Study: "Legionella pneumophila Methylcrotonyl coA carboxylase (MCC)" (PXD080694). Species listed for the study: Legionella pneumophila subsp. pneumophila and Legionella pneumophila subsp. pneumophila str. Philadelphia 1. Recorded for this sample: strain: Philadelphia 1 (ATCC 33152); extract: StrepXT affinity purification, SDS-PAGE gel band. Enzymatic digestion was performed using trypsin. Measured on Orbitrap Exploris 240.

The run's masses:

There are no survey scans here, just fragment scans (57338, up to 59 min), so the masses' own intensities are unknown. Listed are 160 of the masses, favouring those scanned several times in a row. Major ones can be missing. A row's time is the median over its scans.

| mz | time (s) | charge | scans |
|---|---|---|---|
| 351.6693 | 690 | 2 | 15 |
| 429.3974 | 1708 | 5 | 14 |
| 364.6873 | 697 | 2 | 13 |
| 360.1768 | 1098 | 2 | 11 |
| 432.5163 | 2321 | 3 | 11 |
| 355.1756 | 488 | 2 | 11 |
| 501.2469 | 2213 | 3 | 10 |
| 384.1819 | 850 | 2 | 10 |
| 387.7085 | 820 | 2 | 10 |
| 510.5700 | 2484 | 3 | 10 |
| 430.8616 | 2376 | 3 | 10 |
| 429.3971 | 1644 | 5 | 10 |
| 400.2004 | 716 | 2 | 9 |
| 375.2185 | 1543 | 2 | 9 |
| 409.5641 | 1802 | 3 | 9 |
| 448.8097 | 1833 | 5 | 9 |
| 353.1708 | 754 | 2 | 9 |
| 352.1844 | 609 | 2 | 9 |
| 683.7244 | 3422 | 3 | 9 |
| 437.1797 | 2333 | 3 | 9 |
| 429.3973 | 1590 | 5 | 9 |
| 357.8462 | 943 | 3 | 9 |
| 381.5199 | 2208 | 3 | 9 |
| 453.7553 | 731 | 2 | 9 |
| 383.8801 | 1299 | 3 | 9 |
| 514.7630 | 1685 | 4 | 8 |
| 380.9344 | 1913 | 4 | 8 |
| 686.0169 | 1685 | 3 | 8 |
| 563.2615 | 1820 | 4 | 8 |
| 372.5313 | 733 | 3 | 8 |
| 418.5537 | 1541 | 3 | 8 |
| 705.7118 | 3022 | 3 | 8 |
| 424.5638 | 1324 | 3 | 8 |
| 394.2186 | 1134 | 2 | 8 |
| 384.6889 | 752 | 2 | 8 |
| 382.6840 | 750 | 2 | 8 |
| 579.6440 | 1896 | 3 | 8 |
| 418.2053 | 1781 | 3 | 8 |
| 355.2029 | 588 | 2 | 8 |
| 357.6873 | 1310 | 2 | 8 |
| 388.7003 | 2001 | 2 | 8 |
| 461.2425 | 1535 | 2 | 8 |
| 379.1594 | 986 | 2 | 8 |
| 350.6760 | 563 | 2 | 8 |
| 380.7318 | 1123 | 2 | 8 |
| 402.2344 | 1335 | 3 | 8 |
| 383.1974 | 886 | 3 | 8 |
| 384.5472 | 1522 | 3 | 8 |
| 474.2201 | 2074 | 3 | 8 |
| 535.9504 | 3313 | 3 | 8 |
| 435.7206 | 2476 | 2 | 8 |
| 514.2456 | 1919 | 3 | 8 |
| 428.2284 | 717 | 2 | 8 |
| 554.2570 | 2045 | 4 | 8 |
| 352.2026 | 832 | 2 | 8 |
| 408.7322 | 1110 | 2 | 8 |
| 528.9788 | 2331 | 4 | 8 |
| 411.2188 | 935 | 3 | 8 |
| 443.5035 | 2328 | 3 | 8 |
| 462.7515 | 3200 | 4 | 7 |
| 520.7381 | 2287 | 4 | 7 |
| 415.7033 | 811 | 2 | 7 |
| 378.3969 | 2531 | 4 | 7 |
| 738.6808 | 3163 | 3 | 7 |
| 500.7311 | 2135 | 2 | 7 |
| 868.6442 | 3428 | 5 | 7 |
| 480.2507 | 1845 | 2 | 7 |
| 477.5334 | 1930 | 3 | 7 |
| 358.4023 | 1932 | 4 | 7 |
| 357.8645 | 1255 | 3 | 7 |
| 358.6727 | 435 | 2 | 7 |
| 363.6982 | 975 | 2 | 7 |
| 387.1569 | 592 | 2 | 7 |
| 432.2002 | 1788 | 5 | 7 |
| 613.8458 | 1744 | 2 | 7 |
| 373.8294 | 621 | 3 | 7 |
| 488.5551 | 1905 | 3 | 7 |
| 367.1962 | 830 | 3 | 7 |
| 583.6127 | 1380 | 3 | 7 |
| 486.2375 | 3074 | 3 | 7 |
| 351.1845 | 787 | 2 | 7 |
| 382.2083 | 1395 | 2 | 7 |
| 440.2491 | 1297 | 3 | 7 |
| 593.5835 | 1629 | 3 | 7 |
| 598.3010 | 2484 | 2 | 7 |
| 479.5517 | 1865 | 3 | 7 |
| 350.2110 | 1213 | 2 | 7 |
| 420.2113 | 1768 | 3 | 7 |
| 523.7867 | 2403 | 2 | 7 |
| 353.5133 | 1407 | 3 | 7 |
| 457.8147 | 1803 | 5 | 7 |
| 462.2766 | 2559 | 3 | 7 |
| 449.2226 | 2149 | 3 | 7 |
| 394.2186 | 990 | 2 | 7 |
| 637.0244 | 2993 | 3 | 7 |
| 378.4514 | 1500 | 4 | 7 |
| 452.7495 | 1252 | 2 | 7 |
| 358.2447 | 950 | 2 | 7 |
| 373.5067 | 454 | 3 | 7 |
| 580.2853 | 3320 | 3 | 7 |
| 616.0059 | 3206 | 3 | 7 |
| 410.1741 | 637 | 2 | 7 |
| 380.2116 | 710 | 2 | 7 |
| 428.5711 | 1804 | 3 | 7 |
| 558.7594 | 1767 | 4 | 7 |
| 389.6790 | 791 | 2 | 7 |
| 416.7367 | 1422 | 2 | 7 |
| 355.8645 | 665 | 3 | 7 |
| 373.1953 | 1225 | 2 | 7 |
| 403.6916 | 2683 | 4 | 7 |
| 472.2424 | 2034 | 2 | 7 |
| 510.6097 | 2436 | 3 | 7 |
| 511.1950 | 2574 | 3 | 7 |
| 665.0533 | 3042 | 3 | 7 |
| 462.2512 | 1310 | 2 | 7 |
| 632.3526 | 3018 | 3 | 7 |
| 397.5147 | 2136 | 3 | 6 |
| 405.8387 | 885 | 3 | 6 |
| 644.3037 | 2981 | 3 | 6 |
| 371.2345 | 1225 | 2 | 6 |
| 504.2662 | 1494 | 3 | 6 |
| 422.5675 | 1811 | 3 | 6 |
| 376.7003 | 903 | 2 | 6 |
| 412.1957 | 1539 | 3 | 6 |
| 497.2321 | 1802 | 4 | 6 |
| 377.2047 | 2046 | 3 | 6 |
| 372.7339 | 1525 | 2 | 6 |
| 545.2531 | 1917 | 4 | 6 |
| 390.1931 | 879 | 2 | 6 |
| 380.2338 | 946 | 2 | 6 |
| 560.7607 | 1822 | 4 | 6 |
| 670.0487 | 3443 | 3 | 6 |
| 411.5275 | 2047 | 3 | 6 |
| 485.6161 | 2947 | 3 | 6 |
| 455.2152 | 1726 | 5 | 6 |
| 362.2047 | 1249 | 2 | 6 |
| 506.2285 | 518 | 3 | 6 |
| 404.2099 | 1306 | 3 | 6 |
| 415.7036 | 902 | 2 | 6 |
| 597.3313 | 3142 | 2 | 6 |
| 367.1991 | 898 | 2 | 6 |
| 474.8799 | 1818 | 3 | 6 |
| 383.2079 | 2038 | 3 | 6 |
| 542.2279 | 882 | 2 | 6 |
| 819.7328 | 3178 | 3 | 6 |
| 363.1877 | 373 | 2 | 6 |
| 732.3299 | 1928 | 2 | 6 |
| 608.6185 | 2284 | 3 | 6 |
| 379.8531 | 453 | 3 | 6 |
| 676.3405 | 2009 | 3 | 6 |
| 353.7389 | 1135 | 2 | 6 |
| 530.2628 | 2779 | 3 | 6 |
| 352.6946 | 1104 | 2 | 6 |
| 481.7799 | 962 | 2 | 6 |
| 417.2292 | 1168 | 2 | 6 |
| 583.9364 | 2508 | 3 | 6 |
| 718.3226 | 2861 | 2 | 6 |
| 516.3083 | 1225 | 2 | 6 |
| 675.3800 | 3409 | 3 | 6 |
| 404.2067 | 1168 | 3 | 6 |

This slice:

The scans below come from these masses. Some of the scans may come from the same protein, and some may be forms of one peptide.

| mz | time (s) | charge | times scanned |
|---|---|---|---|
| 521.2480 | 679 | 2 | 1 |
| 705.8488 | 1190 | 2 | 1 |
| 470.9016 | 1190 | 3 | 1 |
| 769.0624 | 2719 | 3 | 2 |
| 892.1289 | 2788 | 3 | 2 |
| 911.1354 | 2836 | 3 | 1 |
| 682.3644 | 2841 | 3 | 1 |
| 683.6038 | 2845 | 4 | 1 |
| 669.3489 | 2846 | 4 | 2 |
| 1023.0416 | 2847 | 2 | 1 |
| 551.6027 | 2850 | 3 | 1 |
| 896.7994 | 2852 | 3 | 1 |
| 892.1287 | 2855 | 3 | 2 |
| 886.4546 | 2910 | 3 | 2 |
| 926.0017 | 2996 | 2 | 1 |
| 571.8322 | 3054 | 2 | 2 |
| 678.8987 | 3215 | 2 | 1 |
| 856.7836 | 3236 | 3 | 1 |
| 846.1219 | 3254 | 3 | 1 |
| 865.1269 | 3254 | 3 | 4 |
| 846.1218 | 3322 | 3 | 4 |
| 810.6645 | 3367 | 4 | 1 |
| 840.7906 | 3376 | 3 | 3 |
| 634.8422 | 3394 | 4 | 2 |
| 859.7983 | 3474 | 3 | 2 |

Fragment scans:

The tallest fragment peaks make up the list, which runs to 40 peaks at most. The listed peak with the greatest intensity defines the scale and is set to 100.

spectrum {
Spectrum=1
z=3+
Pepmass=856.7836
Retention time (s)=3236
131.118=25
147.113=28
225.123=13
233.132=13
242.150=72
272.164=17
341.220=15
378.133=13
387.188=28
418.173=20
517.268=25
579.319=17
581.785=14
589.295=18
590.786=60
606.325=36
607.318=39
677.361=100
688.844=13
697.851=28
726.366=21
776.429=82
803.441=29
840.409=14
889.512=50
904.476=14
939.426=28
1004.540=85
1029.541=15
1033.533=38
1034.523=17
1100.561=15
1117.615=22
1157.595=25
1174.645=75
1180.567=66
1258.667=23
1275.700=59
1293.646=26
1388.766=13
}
Suggested sequence: LQVEHPVTEM(ox)ITGLDLVAW(diox)QIK
Est. probability: 0.85
Annotated peaks:
| m/z | ion |
|---|---|
| 147.113 | y1 |
| 225.123 | b2-NH3 |
| 242.150 | b2 |
| 341.220 | b3 |
| 378.133 | int(TEM(ox)) |
| 387.188 | int(TGLD) |
| 418.173 | int(AW(diox)Q) |
| 517.268 | b9++ |
| 579.319 | y10-NH3++ |
| 581.785 | b10-H2O++ |
| 589.295 | y4-NH3 |
| 590.786 | b10++ |
| 606.325 | y4 |
| 607.318 | b5 |
| 677.361 | y5 |
| 688.844 | b12-H2O++ |
| 697.851 | b12++ |
| 726.366 | b13++ |
| 776.429 | y6 |
| 803.441 | b7 |
| 889.512 | y7 |
| 1004.540 | y8 |
| 1033.533 | b9 |
| 1117.615 | y9 |
| 1174.645 | y10 |
| 1180.567 | b10 |
| 1258.667 | y11-NH3 |
| 1275.700 | y11 |
| 1293.646 | b11 |
| 1388.766 | y12 |

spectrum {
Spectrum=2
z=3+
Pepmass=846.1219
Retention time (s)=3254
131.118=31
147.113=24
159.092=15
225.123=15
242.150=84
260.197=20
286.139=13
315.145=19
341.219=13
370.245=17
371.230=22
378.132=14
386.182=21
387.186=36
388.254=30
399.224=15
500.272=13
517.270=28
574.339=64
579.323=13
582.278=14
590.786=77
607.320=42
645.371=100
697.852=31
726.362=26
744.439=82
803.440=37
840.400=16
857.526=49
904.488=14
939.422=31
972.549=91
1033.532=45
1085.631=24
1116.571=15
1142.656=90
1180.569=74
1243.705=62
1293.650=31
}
Relative to scan 1, the neutral mass is about 31.99 Da lighter. The peaks in common include that scan's b9, b9++, b10, b10++, b11, b12++, b13++ and y1. Moved by the same mass: that scan's y4 to 574.339, y5 to 645.371, y6 to 744.439, y7 to 857.526, y8 to 972.549.
Suggested sequence: LQVEHPVTEM(ox)ITGLDLVAWQIK
Est. probability: 0.99
Annotated peaks:
| m/z | ion |
|---|---|
| 147.113 | y1 |
| 159.092 | imm. W |
| 225.123 | b2-NH3 |
| 242.150 | b2 |
| 260.197 | y2 |
| 286.139 | int(GLD) |
| 315.145 | int(WQ) |
| 341.219 | b3 |
| 370.245 | y3-H2O |
| 371.230 | y3-NH3 |
| 378.132 | int(TEM(ox)) |
| 386.182 | int(AWQ) |
| 387.186 | int(TGLD) |
| 388.254 | y3 |
| 399.224 | int(GLDL) |
| 517.270 | b9++ |
| 574.339 | y4 |
| 579.323 | a5 |
| 582.278 | b10-NH3++ |
| 590.786 | b10++ |
| 607.320 | b5 |
| 645.371 | y5 |
| 697.852 | b12++ |
| 726.362 | b13++ |
| 744.439 | y6 |
| 803.440 | b7 |
| 857.526 | y7 |
| 904.488 | b8 |
| 972.549 | y8 |
| 1033.532 | b9 |
| 1085.631 | y9 |
| 1116.571 | b10-CH4SO |
| 1142.656 | y10 |
| 1180.569 | b10 |
| 1243.705 | y11 |
| 1293.650 | b11 |

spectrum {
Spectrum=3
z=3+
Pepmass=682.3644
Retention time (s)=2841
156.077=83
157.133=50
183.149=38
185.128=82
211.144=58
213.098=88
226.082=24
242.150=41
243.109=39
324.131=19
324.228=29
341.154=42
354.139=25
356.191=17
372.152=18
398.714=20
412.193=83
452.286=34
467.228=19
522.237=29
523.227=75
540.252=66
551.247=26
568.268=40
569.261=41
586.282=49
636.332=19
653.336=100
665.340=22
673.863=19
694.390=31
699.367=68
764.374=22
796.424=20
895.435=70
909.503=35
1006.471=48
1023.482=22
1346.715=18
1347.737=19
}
Suggested sequence: IAANDTLPLLQNQIQAQGH
Est. probability: 0.99
Annotated peaks:
| m/z | ion |
|---|---|
| 156.077 | y1 |
| 157.133 | a2 |
| 183.149 | int(LP-CO) |
| 185.128 | b2 |
| 211.144 | int(LP) |
| 213.098 | y2 |
| 242.150 | int(LQ) |
| 243.109 | int(QN) |
| 324.131 | y3-NH3 |
| 324.228 | int(LPL) |
| 341.154 | y3 |
| 356.191 | int(LQN) |
| 372.152 | int(AAND) |
| 412.193 | y4 |
| 452.286 | int(PLLQ) |
| 467.228 | b5-H2O |
| 523.227 | y5-NH3 |
| 540.252 | y5 |
| 568.268 | b6-H2O |
| 569.261 | b6-NH3 |
| 586.282 | b6 |
| 653.336 | y6 |
| 673.863 | y12++ |
| 694.390 | int(PLLQNQ) |
| 699.367 | b7 |
| 764.374 | y7-NH3 |
| 796.424 | b8 |
| 895.435 | y8 |
| 909.503 | b9 |
| 1006.471 | y9-NH3 |
| 1346.715 | y12 |

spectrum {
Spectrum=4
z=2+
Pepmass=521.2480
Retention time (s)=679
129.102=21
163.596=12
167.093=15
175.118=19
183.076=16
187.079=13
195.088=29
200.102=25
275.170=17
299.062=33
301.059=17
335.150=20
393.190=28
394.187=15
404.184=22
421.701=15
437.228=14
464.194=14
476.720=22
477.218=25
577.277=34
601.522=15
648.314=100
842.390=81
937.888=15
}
Suggested sequence: AQGHAIEC(cam)R
Est. probability: 0.99
Annotated peaks:
| m/z | ion |
|---|---|
| 167.093 | int(GH-CO) |
| 175.118 | y1 |
| 183.076 | b2-NH3 |
| 195.088 | int(GH) |
| 200.102 | b2 |
| 335.150 | y2 |
| 393.190 | y6++ |
| 394.187 | b4 |
| 421.701 | y7++ |
| 464.194 | y3 |
| 476.720 | y8-H2O++ |
| 477.218 | y8-NH3++ |
| 577.277 | y4 |
| 648.314 | y5 |
| 842.390 | y7 |

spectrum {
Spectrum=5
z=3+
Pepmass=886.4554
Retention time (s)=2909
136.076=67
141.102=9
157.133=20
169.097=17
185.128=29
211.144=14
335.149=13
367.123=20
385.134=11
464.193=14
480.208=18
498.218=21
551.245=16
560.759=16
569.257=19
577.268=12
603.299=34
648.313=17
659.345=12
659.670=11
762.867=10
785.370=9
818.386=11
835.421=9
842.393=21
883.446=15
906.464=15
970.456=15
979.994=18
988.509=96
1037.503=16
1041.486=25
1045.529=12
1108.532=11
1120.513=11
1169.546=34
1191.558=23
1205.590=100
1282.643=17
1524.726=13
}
Compared with scan 4, this peptide measures about 1615.86 Da heavier. The peaks in common include scan 4's y2, y3, y4, y5 and y7.
Suggested sequence: IAAN(-nh3)DTLPLLQNQIQAQGHAIEC(cam)R
Est. probability: 0.70
Annotated peaks:
| m/z | ion |
|---|---|
| 157.133 | a2 |
| 185.128 | b2 |
| 211.144 | int(LP) |
| 335.149 | y2 |
| 385.134 | int(AN(-nh3)DT) |
| 464.193 | y3 |
| 551.245 | b6-H2O |
| 569.257 | b6 |
| 577.268 | y4 |
| 648.313 | y5 |
| 762.867 | y13++ |
| 785.370 | y6 |
| 818.386 | y14-NH3++ |
| 842.393 | y7 |
| 883.446 | y15++ |
| 970.456 | y8 |
| 979.994 | y17-NH3++ |
| 988.509 | y17++ |
| 1041.486 | y9 |
| 1169.546 | y10 |
| 1282.643 | y11 |
| 1524.726 | y13 |

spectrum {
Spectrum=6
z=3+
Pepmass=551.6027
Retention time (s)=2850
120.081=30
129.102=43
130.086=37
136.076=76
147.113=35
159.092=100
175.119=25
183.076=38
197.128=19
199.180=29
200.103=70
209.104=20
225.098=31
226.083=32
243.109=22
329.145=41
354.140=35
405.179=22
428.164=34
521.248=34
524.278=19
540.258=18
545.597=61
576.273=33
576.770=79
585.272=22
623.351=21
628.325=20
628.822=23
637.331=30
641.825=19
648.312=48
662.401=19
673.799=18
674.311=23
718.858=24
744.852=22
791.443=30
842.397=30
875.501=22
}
Against scan 4, this peptide measures about 611.30 Da heavier. Shared peaks include that scan's y1, y5 and y7.
Suggested sequence: QNQIQAQGHAIEC(cam)R
Est. probability: 0.99
Annotated peaks:
| m/z | ion |
|---|---|
| 175.119 | y1 |
| 225.098 | b2-H2O |
| 226.083 | b2-NH3 |
| 243.109 | b2 |
| 354.140 | b3-NH3 |
| 521.248 | y9++ |
| 545.597 | parent-H2O+++ |
| 576.273 | y10-H2O++ |
| 576.770 | y10-NH3++ |
| 585.272 | y10++ |
| 641.825 | y11++ |
| 648.312 | y5 |
| 842.397 | y7 |

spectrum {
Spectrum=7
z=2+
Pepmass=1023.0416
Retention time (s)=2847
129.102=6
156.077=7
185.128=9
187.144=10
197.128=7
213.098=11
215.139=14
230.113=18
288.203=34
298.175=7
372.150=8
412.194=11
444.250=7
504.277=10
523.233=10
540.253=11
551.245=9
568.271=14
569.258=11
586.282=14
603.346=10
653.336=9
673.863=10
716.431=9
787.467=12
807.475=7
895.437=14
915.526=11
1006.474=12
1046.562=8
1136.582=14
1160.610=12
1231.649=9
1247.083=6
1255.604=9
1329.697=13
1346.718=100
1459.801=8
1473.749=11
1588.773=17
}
Same neutral mass as scan 3, at another charge and at about the same time. Recurring here: that scan's y1, y2, y4, y5, y6, y8, y12 and y12++.
Suggested sequence: IAANDTLPLLQNQIQAQGH
Est. probability: 0.99
Annotated peaks:
| m/z | ion |
|---|---|
| 156.077 | y1 |
| 185.128 | b2 |
| 187.144 | int(TL-CO) |
| 197.128 | int(TL-H2O) |
| 213.098 | y2 |
| 215.139 | int(TL) |
| 372.150 | int(AAND) |
| 412.194 | y4 |
| 540.253 | y5 |
| 568.271 | b6-H2O |
| 569.258 | b6-NH3 |
| 586.282 | b6 |
| 653.336 | y6 |
| 673.863 | y12++ |
| 895.437 | y8 |
| 1006.474 | y9-NH3 |
| 1136.582 | y10 |
| 1329.697 | y12-NH3 |
| 1346.718 | y12 |
| 1459.801 | y13 |

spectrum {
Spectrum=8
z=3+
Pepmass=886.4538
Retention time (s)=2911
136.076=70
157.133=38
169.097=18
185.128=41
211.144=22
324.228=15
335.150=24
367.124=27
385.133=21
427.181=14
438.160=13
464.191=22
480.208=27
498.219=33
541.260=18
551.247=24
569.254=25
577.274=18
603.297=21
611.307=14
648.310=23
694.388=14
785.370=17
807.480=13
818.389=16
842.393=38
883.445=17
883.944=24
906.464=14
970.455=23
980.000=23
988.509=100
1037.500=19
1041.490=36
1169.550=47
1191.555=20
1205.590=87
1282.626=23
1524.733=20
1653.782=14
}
Against scan 4, this peptide measures about 1615.86 Da heavier. Shared peaks include that scan's y2, y3, y4, y5 and y7.
Suggested sequence: IAAN(-nh3)DTLPLLQNQIQAQGHAIEC(cam)R
Est. probability: 0.70
Annotated peaks:
| m/z | ion |
|---|---|
| 157.133 | a2 |
| 185.128 | b2 |
| 211.144 | int(LP) |
| 324.228 | int(LPL) |
| 335.150 | y2 |
| 385.133 | int(AN(-nh3)DT) |
| 427.181 | int(N(-nh3)DTL) |
| 464.191 | y3 |
| 541.260 | a6 |
| 551.247 | b6-H2O |
| 569.254 | b6 |
| 577.274 | y4 |
| 648.310 | y5 |
| 694.388 | int(PLLQNQ) |
| 785.370 | y6 |
| 818.389 | y14-NH3++ |
| 842.393 | y7 |
| 883.445 | y15++ |
| 883.944 | y15++ M+1 |
| 970.455 | y8 |
| 980.000 | y17-NH3++ |
| 988.509 | y17++ |
| 1041.490 | y9 |
| 1169.550 | y10 |
| 1282.626 | y11 |
| 1524.733 | y13 |

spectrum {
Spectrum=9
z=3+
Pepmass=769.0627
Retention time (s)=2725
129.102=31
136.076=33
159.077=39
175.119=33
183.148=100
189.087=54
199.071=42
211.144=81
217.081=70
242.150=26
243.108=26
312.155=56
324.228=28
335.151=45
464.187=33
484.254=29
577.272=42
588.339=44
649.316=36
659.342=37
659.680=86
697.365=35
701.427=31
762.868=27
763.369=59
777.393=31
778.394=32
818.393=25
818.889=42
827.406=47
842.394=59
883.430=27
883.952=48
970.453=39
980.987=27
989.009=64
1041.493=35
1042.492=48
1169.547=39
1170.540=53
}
Relative to scan 4, the neutral mass is about 1263.68 Da heavier. The peaks in common include that scan's y1, y2, y3, y4 and y7.
Suggested sequence: DTLPLLQNQIQAQGHAIEC(cam)R
Est. probability: 0.99
Annotated peaks:
| m/z | ion |
|---|---|
| 175.119 | y1 |
| 189.087 | a2 |
| 199.071 | b2-H2O |
| 217.081 | b2 |
| 312.155 | b3-H2O |
| 324.228 | int(LPL) |
| 335.151 | y2 |
| 464.187 | y3 |
| 484.254 | int(LQNQ) |
| 577.272 | y4 |
| 659.342 | y17+++ |
| 659.680 | y17+++ M+1 |
| 762.868 | y13++ |
| 818.393 | y14-NH3++ |
| 818.889 | y14-NH3++ M+1 |
| 842.394 | y7 |
| 883.430 | y15++ |
| 970.453 | y8 |
| 1041.493 | y9 |
| 1169.547 | y10 |
| 1170.540 | y10 M+1 |

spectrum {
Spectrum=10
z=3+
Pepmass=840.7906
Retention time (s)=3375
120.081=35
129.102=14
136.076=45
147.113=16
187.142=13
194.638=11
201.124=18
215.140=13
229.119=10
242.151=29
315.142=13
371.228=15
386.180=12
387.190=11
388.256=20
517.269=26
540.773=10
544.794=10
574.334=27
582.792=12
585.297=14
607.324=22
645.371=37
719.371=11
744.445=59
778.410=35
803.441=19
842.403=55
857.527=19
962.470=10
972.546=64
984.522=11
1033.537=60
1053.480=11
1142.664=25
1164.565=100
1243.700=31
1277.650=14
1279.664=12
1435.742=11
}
Against scan 2, the neutral mass is about 15.99 Da lighter. Recurring here: scan 2's y3, y4, y5, y6, y7, y8, y10 and y11. Moved by the same mass, divided by the ion's charge: that scan's b10 to 1164.565, b10++ to 582.792, b11 to 1277.650.
Suggested sequence: LQVEHPVTEMITGLDLVAWQIK
Est. probability: 0.99
Annotated peaks:
| m/z | ion |
|---|---|
| 129.102 | y1-H2O |
| 147.113 | y1 |
| 201.124 | int(VT) |
| 215.140 | int(IT) |
| 229.119 | int(VE) |
| 242.151 | b2 |
| 371.228 | y3-NH3 |
| 386.180 | int(AWQ) |
| 387.190 | int(TGLD) |
| 388.256 | y3 |
| 517.269 | b9++ |
| 574.334 | y4 |
| 582.792 | b10++ |
| 607.324 | b5 |
| 645.371 | y5 |
| 744.445 | y6 |
| 803.441 | b7 |
| 857.527 | y7 |
| 972.546 | y8 |
| 1033.537 | b9 |
| 1142.664 | y10 |
| 1164.565 | b10 |
| 1243.700 | y11 |
| 1277.650 | b11 |
| 1435.742 | b13 |

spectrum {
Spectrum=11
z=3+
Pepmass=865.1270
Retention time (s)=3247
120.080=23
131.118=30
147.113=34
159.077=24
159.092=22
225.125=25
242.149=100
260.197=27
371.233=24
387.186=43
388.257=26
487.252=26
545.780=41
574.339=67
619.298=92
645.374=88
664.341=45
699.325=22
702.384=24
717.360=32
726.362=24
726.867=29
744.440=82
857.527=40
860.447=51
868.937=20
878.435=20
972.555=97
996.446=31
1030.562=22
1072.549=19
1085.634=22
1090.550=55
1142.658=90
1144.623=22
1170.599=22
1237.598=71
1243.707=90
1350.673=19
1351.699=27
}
Compared with scan 2, this peptide measures about 57.02 Da heavier. Recurring here: scan 2's y4, y5, y6, y7, y8, y9, y10 and y11. Shifted by that mass, divided by the ion's charge: scan 2's b5 to 664.341, b9 to 1090.550, b9++ to 545.780, b10 to 1237.598, b10++ to 619.298.
Suggested sequence: LQVEH(cam)PVTEM(ox)ITGLDLVAWQIK
Est. probability: 0.50
Close rivals: LQVE(cam)HPVTEM(ox)ITGLDLVAWQIK (confidence 0.20)
Annotated peaks (first sequence):
| m/z | ion |
|---|---|
| 147.113 | y1 |
| 159.077 | int(TG) |
| 159.092 | imm. W |
| 225.125 | b2-NH3 |
| 242.149 | b2 |
| 260.197 | y2 |
| 371.233 | y3-NH3 |
| 387.186 | int(TGLD) |
| 388.257 | y3 |
| 545.780 | b9++ |
| 574.339 | y4 |
| 619.298 | b10++ |
| 645.374 | y5 |
| 664.341 | b5 |
| 717.360 | b12-H2O++ |
| 726.362 | b12++ |
| 726.867 | b12++ M+1 |
| 744.440 | y6 |
| 857.527 | y7 |
| 868.937 | b15++ |
| 972.555 | y8 |
| 1072.549 | b9-H2O |
| 1085.634 | y9 |
| 1090.550 | b9 |
| 1142.658 | y10 |
| 1237.598 | b10 |
| 1243.707 | y11 |
| 1350.673 | b11 |

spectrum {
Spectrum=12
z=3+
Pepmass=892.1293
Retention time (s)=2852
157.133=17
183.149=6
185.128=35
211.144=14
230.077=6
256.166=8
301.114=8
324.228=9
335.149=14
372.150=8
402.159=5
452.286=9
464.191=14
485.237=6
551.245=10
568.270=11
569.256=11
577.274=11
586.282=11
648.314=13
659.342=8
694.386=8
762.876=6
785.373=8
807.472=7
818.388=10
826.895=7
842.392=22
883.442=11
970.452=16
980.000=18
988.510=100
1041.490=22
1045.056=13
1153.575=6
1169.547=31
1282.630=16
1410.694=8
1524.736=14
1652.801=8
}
Compared with scan 9, this peptide measures about 369.20 Da heavier. The peaks in common include that scan's y3, y4, y7, y8, y9, y10, y13++ and y15++. Moved by the same mass: that scan's b2 to 586.282 (b6 here).
Suggested sequence: IAANDTLPLLQNQIQAQGHAIEC(cam)R
Est. probability: 0.99
Annotated peaks:
| m/z | ion |
|---|---|
| 157.133 | a2 |
| 183.149 | int(LP-CO) |
| 185.128 | b2 |
| 211.144 | int(LP) |
| 230.077 | int(ND) |
| 256.166 | b3 |
| 301.114 | int(AND) |
| 324.228 | int(LPL) |
| 335.149 | y2 |
| 372.150 | int(AAND) |
| 402.159 | int(ANDT) |
| 452.286 | int(PLLQ) |
| 464.191 | y3 |
| 485.237 | b5 |
| 568.270 | b6-H2O |
| 569.256 | b6-NH3 |
| 577.274 | y4 |
| 586.282 | b6 |
| 648.314 | y5 |
| 694.386 | int(PLLQNQ) |
| 762.876 | y13++ |
| 785.373 | y6 |
| 818.388 | y14-NH3++ |
| 826.895 | y14++ |
| 842.392 | y7 |
| 883.442 | y15++ |
| 970.452 | y8 |
| 980.000 | y17-NH3++ |
| 988.510 | y17++ |
| 1041.490 | y9 |
| 1045.056 | y18++ |
| 1169.547 | y10 |
| 1282.630 | y11 |
| 1410.694 | y12 |
| 1524.736 | y13 |
| 1652.801 | y14 |

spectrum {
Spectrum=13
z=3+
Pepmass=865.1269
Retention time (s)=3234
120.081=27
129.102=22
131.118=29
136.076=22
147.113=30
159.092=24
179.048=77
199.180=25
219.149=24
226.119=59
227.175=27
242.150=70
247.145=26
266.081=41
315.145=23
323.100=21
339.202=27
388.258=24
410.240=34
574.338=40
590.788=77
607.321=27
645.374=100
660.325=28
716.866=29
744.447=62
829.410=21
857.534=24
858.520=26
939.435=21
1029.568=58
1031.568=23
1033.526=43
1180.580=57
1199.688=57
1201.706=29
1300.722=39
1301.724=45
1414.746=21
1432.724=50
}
Compared with scan 2, this peptide measures about 57.01 Da heavier. The peaks in common include that scan's b10, b10++, y1, y3, y4, y5, y6 and y7. Moved by the same mass: that scan's y8 to 1029.568, y10 to 1199.688, y11 to 1300.722.
Suggested sequence: LQVEHPVTEM(ox)ITGLD(cam)LVAWQIK
Est. probability: 0.90
Annotated peaks:
| m/z | ion |
|---|---|
| 129.102 | y1-H2O |
| 147.113 | y1 |
| 159.092 | imm. W |
| 242.150 | b2 |
| 315.145 | int(WQ) |
| 388.258 | y3 |
| 574.338 | y4 |
| 590.788 | b10++ |
| 607.321 | b5 |
| 645.374 | y5 |
| 744.447 | y6 |
| 857.534 | y7 |
| 1029.568 | y8 |
| 1033.526 | b9 |
| 1180.580 | b10 |
| 1199.688 | y10 |
| 1300.722 | y11 |
| 1301.724 | y11 M+1 |

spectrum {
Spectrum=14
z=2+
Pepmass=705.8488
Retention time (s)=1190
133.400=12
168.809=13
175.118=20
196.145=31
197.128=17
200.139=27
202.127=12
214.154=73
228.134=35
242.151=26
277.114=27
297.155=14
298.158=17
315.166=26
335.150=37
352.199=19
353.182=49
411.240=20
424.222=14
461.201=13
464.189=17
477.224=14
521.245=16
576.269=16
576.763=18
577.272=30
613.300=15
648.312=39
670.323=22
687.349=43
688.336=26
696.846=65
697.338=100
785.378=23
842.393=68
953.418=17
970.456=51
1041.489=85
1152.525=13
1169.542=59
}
Relative to scan 6, the neutral mass is about 242.10 Da lighter. The peaks in common include that scan's y1, y5, y7 and y9++.
Suggested sequence: QIQAQGHAIEC(cam)R
Est. probability: 0.99
Annotated peaks:
| m/z | ion |
|---|---|
| 175.118 | y1 |
| 214.154 | a2 |
| 242.151 | b2 |
| 335.150 | y2 |
| 352.199 | b3-H2O |
| 353.182 | b3-NH3 |
| 424.222 | b4-NH3 |
| 464.189 | y3 |
| 477.224 | y8-NH3++ |
| 521.245 | y9++ |
| 576.269 | y10-H2O++ |
| 576.763 | y10-NH3++ |
| 577.272 | y4 |
| 648.312 | y5 |
| 696.846 | parent-H2O++ |
| 697.338 | parent-NH3++ |
| 785.378 | y6 |
| 842.393 | y7 |
| 953.418 | y8-NH3 |
| 970.456 | y8 |
| 1041.489 | y9 |
| 1152.525 | y10-NH3 |
| 1169.542 | y10 |

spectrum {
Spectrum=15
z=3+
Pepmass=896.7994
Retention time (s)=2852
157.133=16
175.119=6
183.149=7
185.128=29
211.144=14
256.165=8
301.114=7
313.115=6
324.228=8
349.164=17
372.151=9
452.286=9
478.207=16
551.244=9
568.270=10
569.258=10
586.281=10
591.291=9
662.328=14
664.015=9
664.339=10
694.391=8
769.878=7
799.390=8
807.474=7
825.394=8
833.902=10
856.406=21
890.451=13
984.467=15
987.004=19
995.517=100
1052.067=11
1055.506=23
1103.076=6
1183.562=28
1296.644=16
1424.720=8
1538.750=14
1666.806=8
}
Compared with scan 12, the neutral mass is about 14.01 Da heavier. The peaks in common include scan 12's b2, b3 and b6. Shifted by that mass: that scan's y2 to 349.164, y3 to 478.207, y4 to 591.291, y5 to 662.328, y6 to 799.390.
Suggested sequence: IAANDTLPLLQNQIQAQGHAIEC(pam)R
Est. probability: 0.90
Annotated peaks:
| m/z | ion |
|---|---|
| 157.133 | a2 |
| 175.119 | y1 |
| 183.149 | int(LP-CO) |
| 185.128 | b2 |
| 211.144 | int(LP) |
| 256.165 | b3 |
| 301.114 | int(AND) |
| 324.228 | int(LPL) |
| 349.164 | y2 |
| 372.151 | int(AAND) |
| 452.286 | int(PLLQ) |
| 478.207 | y3 |
| 568.270 | b6-H2O |
| 569.258 | b6-NH3 |
| 586.281 | b6 |
| 591.291 | y4 |
| 662.328 | y5 |
| 694.391 | int(PLLQNQ) |
| 769.878 | y13++ |
| 799.390 | y6 |
| 825.394 | y14-NH3++ |
| 833.902 | y14++ |
| 856.406 | y7 |
| 890.451 | y15++ |
| 984.467 | y8 |
| 987.004 | y17-NH3++ |
| 995.517 | y17++ |
| 1052.067 | y18++ |
| 1055.506 | y9 |
| 1183.562 | y10 |
| 1296.644 | y11 |
| 1538.750 | y13 |
| 1666.806 | y14 |

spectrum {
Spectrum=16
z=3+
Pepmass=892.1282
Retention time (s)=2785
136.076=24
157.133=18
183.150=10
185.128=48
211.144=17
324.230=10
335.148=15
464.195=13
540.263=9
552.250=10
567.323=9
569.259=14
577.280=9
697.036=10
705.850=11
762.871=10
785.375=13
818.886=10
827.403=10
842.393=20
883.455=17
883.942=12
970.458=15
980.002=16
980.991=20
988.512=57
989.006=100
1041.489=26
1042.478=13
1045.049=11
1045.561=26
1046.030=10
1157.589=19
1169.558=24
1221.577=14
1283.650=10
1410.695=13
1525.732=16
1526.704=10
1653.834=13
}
Same precursor as scan 12. Recurring here: that scan's y8, y9, y10, y12, y13++, y15++, y17++ and y18++.
Suggested sequence: IAANDTLPLLQNQIQAQGHAIEC(cam)R
Est. probability: 0.99
Annotated peaks:
| m/z | ion |
|---|---|
| 157.133 | a2 |
| 183.150 | int(LP-CO) |
| 185.128 | b2 |
| 211.144 | int(LP) |
| 324.230 | int(LPL) |
| 335.148 | y2 |
| 464.195 | y3 |
| 569.259 | b6-NH3 |
| 577.280 | y4 |
| 705.850 | y12++ |
| 762.871 | y13++ |
| 785.375 | y6 |
| 842.393 | y7 |
| 883.455 | y15++ |
| 970.458 | y8 |
| 980.002 | y17-NH3++ |
| 988.512 | y17++ |
| 989.006 | y17++ M+1 |
| 1041.489 | y9 |
| 1045.049 | y18++ |
| 1169.558 | y10 |
| 1410.695 | y12 |

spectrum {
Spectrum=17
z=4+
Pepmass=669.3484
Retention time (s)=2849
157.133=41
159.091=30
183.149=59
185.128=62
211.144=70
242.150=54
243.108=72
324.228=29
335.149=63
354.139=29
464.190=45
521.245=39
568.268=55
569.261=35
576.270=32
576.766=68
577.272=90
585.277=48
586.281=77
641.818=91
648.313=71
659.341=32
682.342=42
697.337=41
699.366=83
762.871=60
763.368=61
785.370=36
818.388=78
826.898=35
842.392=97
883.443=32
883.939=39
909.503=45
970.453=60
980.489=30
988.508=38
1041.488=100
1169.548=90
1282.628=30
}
Same neutral mass as scan 12, in a different charge state and at about the same time. Recurring here: scan 12's y8, y9, y10, y11, y13++, y14++, y15++ and y17++.
Suggested sequence: IAANDTLPLLQNQIQAQGHAIEC(cam)R
Est. probability: 0.99
Annotated peaks:
| m/z | ion |
|---|---|
| 157.133 | a2 |
| 183.149 | int(LP-CO) |
| 185.128 | b2 |
| 211.144 | int(LP) |
| 242.150 | int(LQ) |
| 243.108 | int(QN) |
| 324.228 | int(LPL) |
| 335.149 | y2 |
| 464.190 | y3 |
| 521.245 | y9++ |
| 568.268 | b6-H2O |
| 569.261 | b6-NH3 |
| 576.270 | y10-H2O++ |
| 576.766 | y10-NH3++ |
| 577.272 | y4 |
| 585.277 | y10++ |
| 586.281 | b6 |
| 641.818 | y11++ |
| 648.313 | y5 |
| 659.341 | y17+++ |
| 682.342 | b7-NH3 |
| 697.337 | y12-NH3++ |
| 699.366 | b7 |
| 762.871 | y13++ |
| 763.368 | y13++ M+1 |
| 785.370 | y6 |
| 818.388 | y14-NH3++ |
| 826.898 | y14++ |
| 842.392 | y7 |
| 883.443 | y15++ |
| 883.939 | y15++ M+1 |
| 909.503 | b9 |
| 970.453 | y8 |
| 988.508 | y17++ |
| 1041.488 | y9 |
| 1169.548 | y10 |
| 1282.628 | y11 |

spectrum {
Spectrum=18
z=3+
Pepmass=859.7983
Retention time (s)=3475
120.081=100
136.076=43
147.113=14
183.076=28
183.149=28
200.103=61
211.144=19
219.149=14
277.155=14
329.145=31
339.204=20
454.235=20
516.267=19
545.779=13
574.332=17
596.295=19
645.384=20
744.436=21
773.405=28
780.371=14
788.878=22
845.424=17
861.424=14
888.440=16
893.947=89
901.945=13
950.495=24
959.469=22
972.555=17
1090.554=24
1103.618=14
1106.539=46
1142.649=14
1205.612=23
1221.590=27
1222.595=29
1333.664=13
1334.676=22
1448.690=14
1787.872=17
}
Suggested sequence: (cam)-LQVEHPVTEMITGLDLVAWQIK
Est. probability: 0.15
Close rivals: LQVEH(cam)PVTEMITGLDLVAWQIK (confidence 0.10); LQVEHPVTE(cam)MITGLDLVAWQIK (confidence 0.05); LQVE(cam)HPVTEMITGLDLVAWQIK (confidence 0.05)
Annotated peaks (first sequence):
| m/z | ion |
|---|---|
| 147.113 | y1 |
| 545.779 | b9++ |
| 574.332 | y4 |
| 744.436 | y6 |
| 972.555 | y8 |
| 1090.554 | b9 |
| 1142.649 | y10 |
| 1221.590 | b10 |
| 1222.595 | b10 M+1 |
| 1334.676 | b11 |

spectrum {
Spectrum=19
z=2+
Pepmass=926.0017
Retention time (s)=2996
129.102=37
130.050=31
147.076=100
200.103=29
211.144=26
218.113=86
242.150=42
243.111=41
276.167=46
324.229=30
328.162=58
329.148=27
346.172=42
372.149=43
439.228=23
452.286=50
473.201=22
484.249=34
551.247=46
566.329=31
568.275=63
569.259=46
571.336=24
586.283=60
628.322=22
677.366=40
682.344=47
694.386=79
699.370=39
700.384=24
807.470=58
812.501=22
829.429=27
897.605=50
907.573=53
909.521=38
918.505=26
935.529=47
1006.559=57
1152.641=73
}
Against scan 7, the neutral mass is about 194.08 Da lighter. The peaks in common include scan 7's b6. Shifted by that mass: scan 7's y4 to 218.113 (y2 here), y5 to 346.172 (y3 here), y12 to 1152.641 (y10 here).
Suggested sequence: IAANDTLPLLQNQIQAQ
Est. probability: 0.90
Annotated peaks:
| m/z | ion |
|---|---|
| 130.050 | y1-NH3 |
| 147.076 | y1 |
| 200.103 | y2-H2O |
| 218.113 | y2 |
| 324.229 | int(LPL) |
| 328.162 | y3-H2O |
| 329.148 | y3-NH3 |
| 346.172 | y3 |
| 372.149 | int(AAND) |
| 452.286 | int(PLLQ) |
| 484.249 | int(LQNQ) |
| 566.329 | int(PLLQN) |
| 568.275 | b6-H2O |
| 569.259 | b6-NH3 |
| 586.283 | b6 |
| 682.344 | b7-NH3 |
| 694.386 | int(PLLQNQ) |
| 699.370 | b7 |
| 829.429 | y7 |
| 909.521 | b9 |
| 1152.641 | y10 |

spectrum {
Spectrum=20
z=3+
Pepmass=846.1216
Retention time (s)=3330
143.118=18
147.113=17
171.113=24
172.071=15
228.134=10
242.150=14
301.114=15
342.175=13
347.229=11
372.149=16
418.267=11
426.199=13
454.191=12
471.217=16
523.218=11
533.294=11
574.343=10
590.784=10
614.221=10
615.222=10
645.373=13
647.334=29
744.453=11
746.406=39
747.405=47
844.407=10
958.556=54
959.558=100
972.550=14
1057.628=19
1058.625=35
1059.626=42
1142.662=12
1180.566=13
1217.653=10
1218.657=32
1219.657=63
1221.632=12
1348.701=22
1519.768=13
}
Same precursor as scan 2. The peaks in common include that scan's b10, b10++, y1, y4, y5, y6, y8 and y10.
Suggested sequence: LQVEHPVTEM(ox)ITGLDLVAWQIK
Est. probability: 0.90
Annotated peaks:
| m/z | ion |
|---|---|
| 147.113 | y1 |
| 242.150 | b2 |
| 574.343 | y4 |
| 590.784 | b10++ |
| 645.373 | y5 |
| 647.334 | b11++ |
| 744.453 | y6 |
| 972.550 | y8 |
| 1142.662 | y10 |
| 1180.566 | b10 |

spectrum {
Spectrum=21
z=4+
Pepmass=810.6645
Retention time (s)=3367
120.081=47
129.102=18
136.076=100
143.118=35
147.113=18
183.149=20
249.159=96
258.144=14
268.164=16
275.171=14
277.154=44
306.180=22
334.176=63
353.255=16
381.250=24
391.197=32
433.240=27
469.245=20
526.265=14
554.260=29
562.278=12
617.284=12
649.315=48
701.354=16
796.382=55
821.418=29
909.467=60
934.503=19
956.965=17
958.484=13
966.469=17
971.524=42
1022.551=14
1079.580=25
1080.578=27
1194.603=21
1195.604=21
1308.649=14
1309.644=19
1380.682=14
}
Suggested sequence: IYAEDPYQGFIPSIGQLQFLKEPSGDGIR selected as M+1
Est. probability: 0.60
Annotated peaks:
| m/z | ion |
|---|---|
| 120.081 | imm. F |
| 136.076 | imm. Y |
| 249.159 | a2 |
| 258.144 | int(SIG) |
| 277.154 | b2 |
| 701.354 | y7 |
| 958.484 | y9 |
| 971.524 | y18++ |
| 1309.644 | b23-NH3++ |

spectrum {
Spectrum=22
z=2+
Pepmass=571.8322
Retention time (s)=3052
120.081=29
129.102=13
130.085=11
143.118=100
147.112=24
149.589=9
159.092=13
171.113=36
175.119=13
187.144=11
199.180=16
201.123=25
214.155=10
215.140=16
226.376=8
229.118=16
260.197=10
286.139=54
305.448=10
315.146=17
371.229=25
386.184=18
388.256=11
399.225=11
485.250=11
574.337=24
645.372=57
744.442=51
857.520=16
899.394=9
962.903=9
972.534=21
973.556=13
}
Compared with scan 10, this peptide measures about 1377.70 Da lighter. The peaks in common include that scan's y1, y3, y4, y5, y6, y7 and y8.
Suggested sequence: GLDLVAWQIK
Est. probability: 0.99
Annotated peaks:
| m/z | ion |
|---|---|
| 129.102 | y1-H2O |
| 130.085 | y1-NH3 |
| 143.118 | a2 |
| 147.112 | y1 |
| 159.092 | imm. W |
| 171.113 | b2 |
| 201.123 | int(LD-CO) |
| 229.118 | int(LD) |
| 260.197 | y2 |
| 286.139 | b3 |
| 315.146 | int(WQ) |
| 371.229 | y3-NH3 |
| 386.184 | int(AWQ) |
| 388.256 | y3 |
| 399.225 | b4 |
| 485.250 | int(VAWQ) |
| 574.337 | y4 |
| 645.372 | y5 |
| 744.442 | y6 |
| 857.520 | y7 |
| 972.534 | y8 |

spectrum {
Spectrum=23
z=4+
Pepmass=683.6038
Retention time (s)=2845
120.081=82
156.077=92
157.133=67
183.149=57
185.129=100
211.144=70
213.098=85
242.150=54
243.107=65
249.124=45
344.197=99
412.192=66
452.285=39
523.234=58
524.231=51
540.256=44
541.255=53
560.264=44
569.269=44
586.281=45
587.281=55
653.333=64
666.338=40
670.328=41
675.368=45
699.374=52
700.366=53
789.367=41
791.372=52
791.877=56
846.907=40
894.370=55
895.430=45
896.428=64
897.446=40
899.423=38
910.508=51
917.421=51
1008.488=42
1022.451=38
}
Suggested sequence: IAANDTLPLLQNQIQAQGH(cam)AIEC(cam)R
Est. probability: 0.25
Close rivals: IAANDTLPLLQNQIQAQGHAIE(cam)C(cam)R (confidence 0.10)
Annotated peaks (first sequence):
| m/z | ion |
|---|---|
| 157.133 | a2 |
| 185.129 | b2 |
| 452.285 | int(PLLQ) |
| 541.255 | y9-NH3++ |
| 586.281 | b6 |
| 670.328 | y11++ |
| 699.374 | b7 |
| 791.372 | y13++ |
| 791.877 | y13++ M+1 |
| 846.907 | y14-NH3++ |
| 899.423 | y7 |
| 1008.488 | y17-NH3++ |

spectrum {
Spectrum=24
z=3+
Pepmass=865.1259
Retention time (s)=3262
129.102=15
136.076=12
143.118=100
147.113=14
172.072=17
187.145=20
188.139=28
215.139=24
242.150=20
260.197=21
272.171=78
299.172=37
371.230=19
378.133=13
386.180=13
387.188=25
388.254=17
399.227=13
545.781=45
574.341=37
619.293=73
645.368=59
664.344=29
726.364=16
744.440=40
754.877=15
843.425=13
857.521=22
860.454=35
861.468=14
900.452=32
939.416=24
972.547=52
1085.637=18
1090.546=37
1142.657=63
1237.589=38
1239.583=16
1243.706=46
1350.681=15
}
Suggested sequence: LQVEH(cam)PVTEM(ox)ITGLDLVAWQIK
Est. probability: 0.30
Close rivals: (cam)-LQVEHPVTEM(ox)ITGLDLVAWQIK (confidence 0.25); LQVE(cam)HPVTEM(ox)ITGLDLVAWQIK (confidence 0.10)
Annotated peaks (first sequence):
| m/z | ion |
|---|---|
| 129.102 | y1-H2O |
| 147.113 | y1 |
| 187.145 | int(IT-CO) |
| 215.139 | int(IT) |
| 242.150 | b2 |
| 260.197 | y2 |
| 371.230 | y3-NH3 |
| 378.133 | int(TEM(ox)) |
| 386.180 | int(AWQ) |
| 387.188 | int(TGLD) |
| 388.254 | y3 |
| 399.227 | int(GLDL) |
| 545.781 | b9++ |
| 574.341 | y4 |
| 619.293 | b10++ |
| 645.368 | y5 |
| 664.344 | b5 |
| 726.364 | b12++ |
| 744.440 | y6 |
| 754.877 | b13++ |
| 843.425 | b7-NH3 |
| 857.521 | y7 |
| 860.454 | b7 |
| 972.547 | y8 |
| 1085.637 | y9 |
| 1090.546 | b9 |
| 1142.657 | y10 |
| 1237.589 | b10 |
| 1243.706 | y11 |
| 1350.681 | b11 |

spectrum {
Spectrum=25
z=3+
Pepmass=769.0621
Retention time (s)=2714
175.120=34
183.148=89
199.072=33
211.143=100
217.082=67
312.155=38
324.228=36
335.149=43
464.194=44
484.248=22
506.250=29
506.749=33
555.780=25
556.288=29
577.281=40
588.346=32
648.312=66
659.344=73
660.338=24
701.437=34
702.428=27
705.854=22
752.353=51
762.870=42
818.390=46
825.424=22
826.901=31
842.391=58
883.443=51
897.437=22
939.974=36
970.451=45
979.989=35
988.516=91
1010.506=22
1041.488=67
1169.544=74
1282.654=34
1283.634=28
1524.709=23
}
The same precursor as scan 9 and at about the same time. The peaks in common include that scan's y4, y7, y8, y9, y10, y13++, y15++ and y17+++.
Suggested sequence: DTLPLLQNQIQAQGHAIEC(cam)R
Est. probability: 0.99
Annotated peaks:
| m/z | ion |
|---|---|
| 175.120 | y1 |
| 183.148 | int(LP-CO) |
| 199.072 | b2-H2O |
| 211.143 | int(LP) |
| 217.082 | b2 |
| 312.155 | b3-H2O |
| 324.228 | int(LPL) |
| 335.149 | y2 |
| 464.194 | y3 |
| 484.248 | int(LQNQ) |
| 577.281 | y4 |
| 648.312 | y5 |
| 659.344 | y17+++ |
| 705.854 | y12++ |
| 762.870 | y13++ |
| 818.390 | y14-NH3++ |
| 826.901 | y14++ |
| 842.391 | y7 |
| 883.443 | y15++ |
| 939.974 | y16++ |
| 970.451 | y8 |
| 979.989 | y17-NH3++ |
| 988.516 | y17++ |
| 1041.488 | y9 |
| 1169.544 | y10 |
| 1524.709 | y13 |

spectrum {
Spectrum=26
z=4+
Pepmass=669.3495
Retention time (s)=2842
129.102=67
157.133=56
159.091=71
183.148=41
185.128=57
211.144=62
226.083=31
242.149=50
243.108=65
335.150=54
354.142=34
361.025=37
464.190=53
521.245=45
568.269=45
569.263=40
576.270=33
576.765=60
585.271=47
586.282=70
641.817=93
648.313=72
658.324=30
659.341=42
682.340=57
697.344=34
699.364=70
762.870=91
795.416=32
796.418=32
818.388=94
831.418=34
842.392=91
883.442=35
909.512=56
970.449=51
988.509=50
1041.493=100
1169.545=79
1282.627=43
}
Same neutral mass as scan 12, in a different charge state and at about the same time. Shared peaks include scan 12's y7, y8, y9, y10, y11, y13++, y15++ and y17++.
Suggested sequence: IAANDTLPLLQNQIQAQGHAIEC(cam)R
Est. probability: 0.99
Annotated peaks:
| m/z | ion |
|---|---|
| 157.133 | a2 |
| 183.148 | int(LP-CO) |
| 185.128 | b2 |
| 211.144 | int(LP) |
| 242.149 | int(LQ) |
| 243.108 | int(QN) |
| 335.150 | y2 |
| 464.190 | y3 |
| 521.245 | y9++ |
| 568.269 | b6-H2O |
| 576.270 | y10-H2O++ |
| 576.765 | y10-NH3++ |
| 585.271 | y10++ |
| 586.282 | b6 |
| 641.817 | y11++ |
| 648.313 | y5 |
| 659.341 | y17+++ |
| 682.340 | b7-NH3 |
| 699.364 | b7 |
| 762.870 | y13++ |
| 796.418 | b8 |
| 818.388 | y14-NH3++ |
| 842.392 | y7 |
| 883.442 | y15++ |
| 970.449 | y8 |
| 988.509 | y17++ |
| 1041.493 | y9 |
| 1169.545 | y10 |
| 1282.627 | y11 |

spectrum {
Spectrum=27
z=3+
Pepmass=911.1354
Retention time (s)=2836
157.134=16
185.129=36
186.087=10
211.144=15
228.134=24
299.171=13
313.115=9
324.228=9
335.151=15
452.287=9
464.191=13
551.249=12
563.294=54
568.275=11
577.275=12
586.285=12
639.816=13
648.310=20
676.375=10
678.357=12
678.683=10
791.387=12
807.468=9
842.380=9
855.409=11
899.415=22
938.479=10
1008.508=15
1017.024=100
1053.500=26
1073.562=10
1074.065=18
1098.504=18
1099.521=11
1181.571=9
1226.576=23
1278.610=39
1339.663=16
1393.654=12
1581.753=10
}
Against scan 26, the neutral mass is about 57.02 Da heavier. The peaks in common include that scan's b2, b6, y2, y3 and y5. Moved by the same mass, divided by the ion's charge: scan 26's y7 to 899.415, y9 to 1098.504, y10 to 1226.576, y11 to 1339.663, y13++ to 791.387.
Suggested sequence: IAANDTLPLLQNQIQAQGH(cam)AIEC(cam)R
Est. probability: 0.90
Annotated peaks:
| m/z | ion |
|---|---|
| 157.134 | a2 |
| 185.129 | b2 |
| 186.087 | int(AN) |
| 211.144 | int(LP) |
| 324.228 | int(LPL) |
| 335.151 | y2 |
| 452.287 | int(PLLQ) |
| 464.191 | y3 |
| 568.275 | b6-H2O |
| 577.275 | y4 |
| 586.285 | b6 |
| 648.310 | y5 |
| 791.387 | y13++ |
| 842.380 | y6 |
| 855.409 | y14++ |
| 899.415 | y7 |
| 1008.508 | y17-NH3++ |
| 1017.024 | y17++ |
| 1073.562 | y18++ |
| 1074.065 | y18++ M+1 |
| 1098.504 | y9 |
| 1226.576 | y10 |
| 1339.663 | y11 |
| 1581.753 | y13 |

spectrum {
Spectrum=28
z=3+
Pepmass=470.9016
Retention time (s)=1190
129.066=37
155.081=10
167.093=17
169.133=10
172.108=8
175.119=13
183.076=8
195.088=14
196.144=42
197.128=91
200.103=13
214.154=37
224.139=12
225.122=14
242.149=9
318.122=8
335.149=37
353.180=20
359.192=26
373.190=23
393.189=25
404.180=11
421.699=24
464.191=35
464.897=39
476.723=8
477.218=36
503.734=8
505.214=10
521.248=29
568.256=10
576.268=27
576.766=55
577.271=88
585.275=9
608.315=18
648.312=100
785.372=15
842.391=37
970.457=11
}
Same neutral mass as scan 14, at another charge and at about the same time. Shared peaks include scan 14's y2, y3, y4, y5, y6, y7, y8 and y9++.
Suggested sequence: QIQAQGHAIEC(cam)R
Est. probability: 0.99
Annotated peaks:
| m/z | ion |
|---|---|
| 167.093 | int(GH-CO) |
| 172.108 | int(QA-CO) |
| 175.119 | y1 |
| 195.088 | int(GH) |
| 200.103 | int(QA) |
| 214.154 | a2 |
| 224.139 | b2-H2O |
| 225.122 | b2-NH3 |
| 242.149 | b2 |
| 318.122 | y2-NH3 |
| 335.149 | y2 |
| 353.180 | b3-NH3 |
| 373.190 | b7-H2O++ |
| 393.189 | y6++ |
| 421.699 | y7++ |
| 464.191 | y3 |
| 464.897 | parent-H2O+++ |
| 476.723 | y8-H2O++ |
| 477.218 | y8-NH3++ |
| 521.248 | y9++ |
| 576.268 | y10-H2O++ |
| 576.766 | y10-NH3++ |
| 577.271 | y4 |
| 585.275 | y10++ |
| 608.315 | b6-H2O |
| 648.312 | y5 |
| 785.372 | y6 |
| 842.391 | y7 |
| 970.457 | y8 |

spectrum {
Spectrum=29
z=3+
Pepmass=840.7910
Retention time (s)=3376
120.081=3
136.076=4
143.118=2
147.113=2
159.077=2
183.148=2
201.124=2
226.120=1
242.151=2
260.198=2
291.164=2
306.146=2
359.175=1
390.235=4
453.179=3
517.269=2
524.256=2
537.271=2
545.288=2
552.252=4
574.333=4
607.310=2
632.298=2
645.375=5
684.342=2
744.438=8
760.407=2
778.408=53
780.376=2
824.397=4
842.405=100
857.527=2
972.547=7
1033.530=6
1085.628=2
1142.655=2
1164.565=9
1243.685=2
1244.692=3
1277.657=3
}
Same precursor as scan 10 and at about the same time. Recurring here: scan 10's y1, y4, y5, y6, y7, y8, y10 and y11.
Suggested sequence: LQVEHPVTEMITGLDLVAWQIK
Est. probability: 0.99
Annotated peaks:
| m/z | ion |
|---|---|
| 147.113 | y1 |
| 242.151 | b2 |
| 260.198 | y2 |
| 517.269 | b9++ |
| 574.333 | y4 |
| 607.310 | b5 |
| 645.375 | y5 |
| 744.438 | y6 |
| 760.407 | y20+++ |
| 857.527 | y7 |
| 972.547 | y8 |
| 1033.530 | b9 |
| 1085.628 | y9 |
| 1142.655 | y10 |
| 1164.565 | b10 |
| 1243.685 | y11 |
| 1244.692 | y11 M+1 |
| 1277.657 | b11 |

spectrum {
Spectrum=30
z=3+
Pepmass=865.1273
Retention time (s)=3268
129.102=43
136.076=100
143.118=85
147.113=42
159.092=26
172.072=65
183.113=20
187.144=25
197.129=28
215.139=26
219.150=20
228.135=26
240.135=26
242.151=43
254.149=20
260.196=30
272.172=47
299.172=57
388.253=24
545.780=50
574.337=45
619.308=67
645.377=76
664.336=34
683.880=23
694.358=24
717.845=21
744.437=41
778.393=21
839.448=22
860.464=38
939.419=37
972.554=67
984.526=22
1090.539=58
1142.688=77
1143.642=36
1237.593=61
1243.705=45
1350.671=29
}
Suggested sequence: (cam)-LQVEHPVTEM(ox)ITGLDLVAWQIK
Est. probability: 0.35
Close rivals: LQVEH(cam)PVTEM(ox)ITGLDLVAWQIK (confidence 0.25); LQVE(cam)HPVTEM(ox)ITGLDLVAWQIK (confidence 0.10)
Annotated peaks (first sequence):
| m/z | ion |
|---|---|
| 129.102 | y1-H2O |
| 143.118 | a1 |
| 147.113 | y1 |
| 159.092 | imm. W |
| 187.144 | int(IT-CO) |
| 197.129 | int(PV) |
| 215.139 | int(IT) |
| 228.135 | int(QV) |
| 242.151 | int(QI) |
| 260.196 | y2 |
| 299.172 | b2 |
| 388.253 | y3 |
| 545.780 | b9++ |
| 574.337 | y4 |
| 619.308 | b10++ |
| 645.377 | y5 |
| 664.336 | b5 |
| 717.845 | b12-NH3++ |
| 744.437 | y6 |
| 860.464 | b7 |
| 972.554 | y8 |
| 1090.539 | b9 |
| 1237.593 | b10 |
| 1243.705 | y11 |
| 1350.671 | b11 |

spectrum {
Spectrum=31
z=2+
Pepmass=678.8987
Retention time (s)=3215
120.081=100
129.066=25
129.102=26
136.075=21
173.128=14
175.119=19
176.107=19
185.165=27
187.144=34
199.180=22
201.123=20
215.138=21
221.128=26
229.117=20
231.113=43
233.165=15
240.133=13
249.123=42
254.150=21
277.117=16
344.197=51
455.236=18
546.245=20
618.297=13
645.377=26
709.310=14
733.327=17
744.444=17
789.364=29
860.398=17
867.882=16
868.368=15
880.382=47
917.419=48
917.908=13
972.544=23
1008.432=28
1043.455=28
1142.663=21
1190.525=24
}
Relative to scan 22, the neutral mass is about 214.13 Da heavier. Recurring here: scan 22's y5, y6 and y8.
Suggested sequence: ITGLDLVAWQIK
Est. probability: 0.80
Annotated peaks:
| m/z | ion |
|---|---|
| 129.102 | y1-H2O |
| 187.144 | a2 |
| 215.138 | b2 |
| 254.150 | b3-H2O |
| 645.377 | y5 |
| 744.444 | y6 |
| 972.544 | y8 |
| 1142.663 | y10 |

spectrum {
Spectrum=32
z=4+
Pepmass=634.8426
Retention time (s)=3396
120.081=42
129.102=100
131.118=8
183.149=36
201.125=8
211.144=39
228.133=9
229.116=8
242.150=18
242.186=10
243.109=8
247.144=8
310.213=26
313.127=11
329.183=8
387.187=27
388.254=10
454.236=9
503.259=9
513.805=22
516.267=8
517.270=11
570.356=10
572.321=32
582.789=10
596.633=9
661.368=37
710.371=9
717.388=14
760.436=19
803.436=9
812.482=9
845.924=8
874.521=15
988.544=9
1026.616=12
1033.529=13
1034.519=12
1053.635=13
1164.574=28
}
Suggested sequence: LQVEHPVTEMITGLDLVAW(ox)QIK
Est. probability: 0.40
Annotated peaks:
| m/z | ion |
|---|---|
| 129.102 | y1-H2O |
| 242.150 | b2 |
| 242.186 | y2-H2O |
| 387.187 | int(TGLD) |
| 388.254 | y3 |
| 517.270 | b9++ |
| 572.321 | y4-H2O |
| 582.789 | b10++ |
| 661.368 | y5 |
| 760.436 | y6 |
| 803.436 | b7 |
| 988.544 | y8 |
| 1033.529 | b9 |
| 1164.574 | b10 |

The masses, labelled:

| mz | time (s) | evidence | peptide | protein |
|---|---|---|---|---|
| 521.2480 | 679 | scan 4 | AQGHAIEC(cam)R | Biotin carboxylase (Q5ZUG9) |
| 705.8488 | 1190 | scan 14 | QIQAQGHAIEC(cam)R | Biotin carboxylase (Q5ZUG9) |
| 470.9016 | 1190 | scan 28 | QIQAQGHAIEC(cam)R | Biotin carboxylase (Q5ZUG9) |
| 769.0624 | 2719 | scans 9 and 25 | DTLPLLQNQIQAQGHAIEC(cam)R | Biotin carboxylase (Q5ZUG9) |
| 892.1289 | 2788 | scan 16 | IAANDTLPLLQNQIQAQGHAIEC(cam)R | Biotin carboxylase (Q5ZUG9) |
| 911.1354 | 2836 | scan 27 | IAANDTLPLLQNQIQAQGH(cam)AIEC(cam)R | Biotin carboxylase (Q5ZUG9) |
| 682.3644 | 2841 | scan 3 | IAANDTLPLLQNQIQAQGH | Biotin carboxylase (Q5ZUG9) |
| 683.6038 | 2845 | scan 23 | IAANDTLPLLQNQIQAQGH(cam)AIEC(cam)R (only a guess) | Biotin carboxylase (Q5ZUG9), if the peptide is right |
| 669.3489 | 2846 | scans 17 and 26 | IAANDTLPLLQNQIQAQGHAIEC(cam)R | Biotin carboxylase (Q5ZUG9) |
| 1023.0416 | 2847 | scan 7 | IAANDTLPLLQNQIQAQGH | Biotin carboxylase (Q5ZUG9) |
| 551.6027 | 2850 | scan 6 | QNQIQAQGHAIEC(cam)R | Biotin carboxylase (Q5ZUG9) |
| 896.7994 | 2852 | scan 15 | IAANDTLPLLQNQIQAQGHAIEC(pam)R | Biotin carboxylase (Q5ZUG9) |
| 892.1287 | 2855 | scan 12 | IAANDTLPLLQNQIQAQGHAIEC(cam)R | Biotin carboxylase (Q5ZUG9) |
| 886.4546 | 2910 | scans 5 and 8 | IAAN(-nh3)DTLPLLQNQIQAQGHAIEC(cam)R (uncertain) | Biotin carboxylase (Q5ZUG9), if the peptide is right |
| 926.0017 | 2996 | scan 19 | IAANDTLPLLQNQIQAQ | Biotin carboxylase (Q5ZUG9) |
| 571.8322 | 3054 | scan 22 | GLDLVAWQIK | Biotin carboxylase (Q5ZUG9) |
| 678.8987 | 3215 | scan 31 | ITGLDLVAWQIK (uncertain) | Biotin carboxylase (Q5ZUG9), if the peptide is right |
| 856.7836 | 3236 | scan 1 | LQVEHPVTEM(ox)ITGLDLVAW(diox)QIK | Biotin carboxylase (Q5ZUG9) |
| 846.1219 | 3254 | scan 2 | LQVEHPVTEM(ox)ITGLDLVAWQIK | Biotin carboxylase (Q5ZUG9) |
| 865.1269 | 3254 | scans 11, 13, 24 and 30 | LQVEHPVTEM(ox)ITGLD(cam)LVAWQIK | Biotin carboxylase (Q5ZUG9) |
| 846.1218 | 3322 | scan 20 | LQVEHPVTEM(ox)ITGLDLVAWQIK | Biotin carboxylase (Q5ZUG9) |
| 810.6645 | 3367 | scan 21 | IYAEDPYQGFIPSIGQLQFLKEPSGDGIR selected as M+1 (uncertain) | Biotin carboxylase (Q5ZUG9), if the peptide is right |
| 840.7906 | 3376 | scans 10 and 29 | LQVEHPVTEMITGLDLVAWQIK | Biotin carboxylase (Q5ZUG9) |
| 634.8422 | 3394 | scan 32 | LQVEHPVTEMITGLDLVAW(ox)QIK (only a guess) | Biotin carboxylase (Q5ZUG9), if the peptide is right |
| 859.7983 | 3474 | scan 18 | (cam)-LQVEHPVTEMITGLDLVAWQIK (only a guess) | Biotin carboxylase (Q5ZUG9), if the peptide is right |

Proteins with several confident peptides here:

- Scans 1, 2, 3, 4, 6, 7, 9, 10, 12, 13, 14, 15, 16, 17, 19, 20, 22, 25, 26, 27, 28 and 29: 9 peptides of Biotin carboxylase (lpg1829, Q5ZUG9). These scans cover residues 316-361 of its 677 residues. Scans 5, 8, 11, 18, 21, 23, 24, 30, 31 and 32 may belong here too.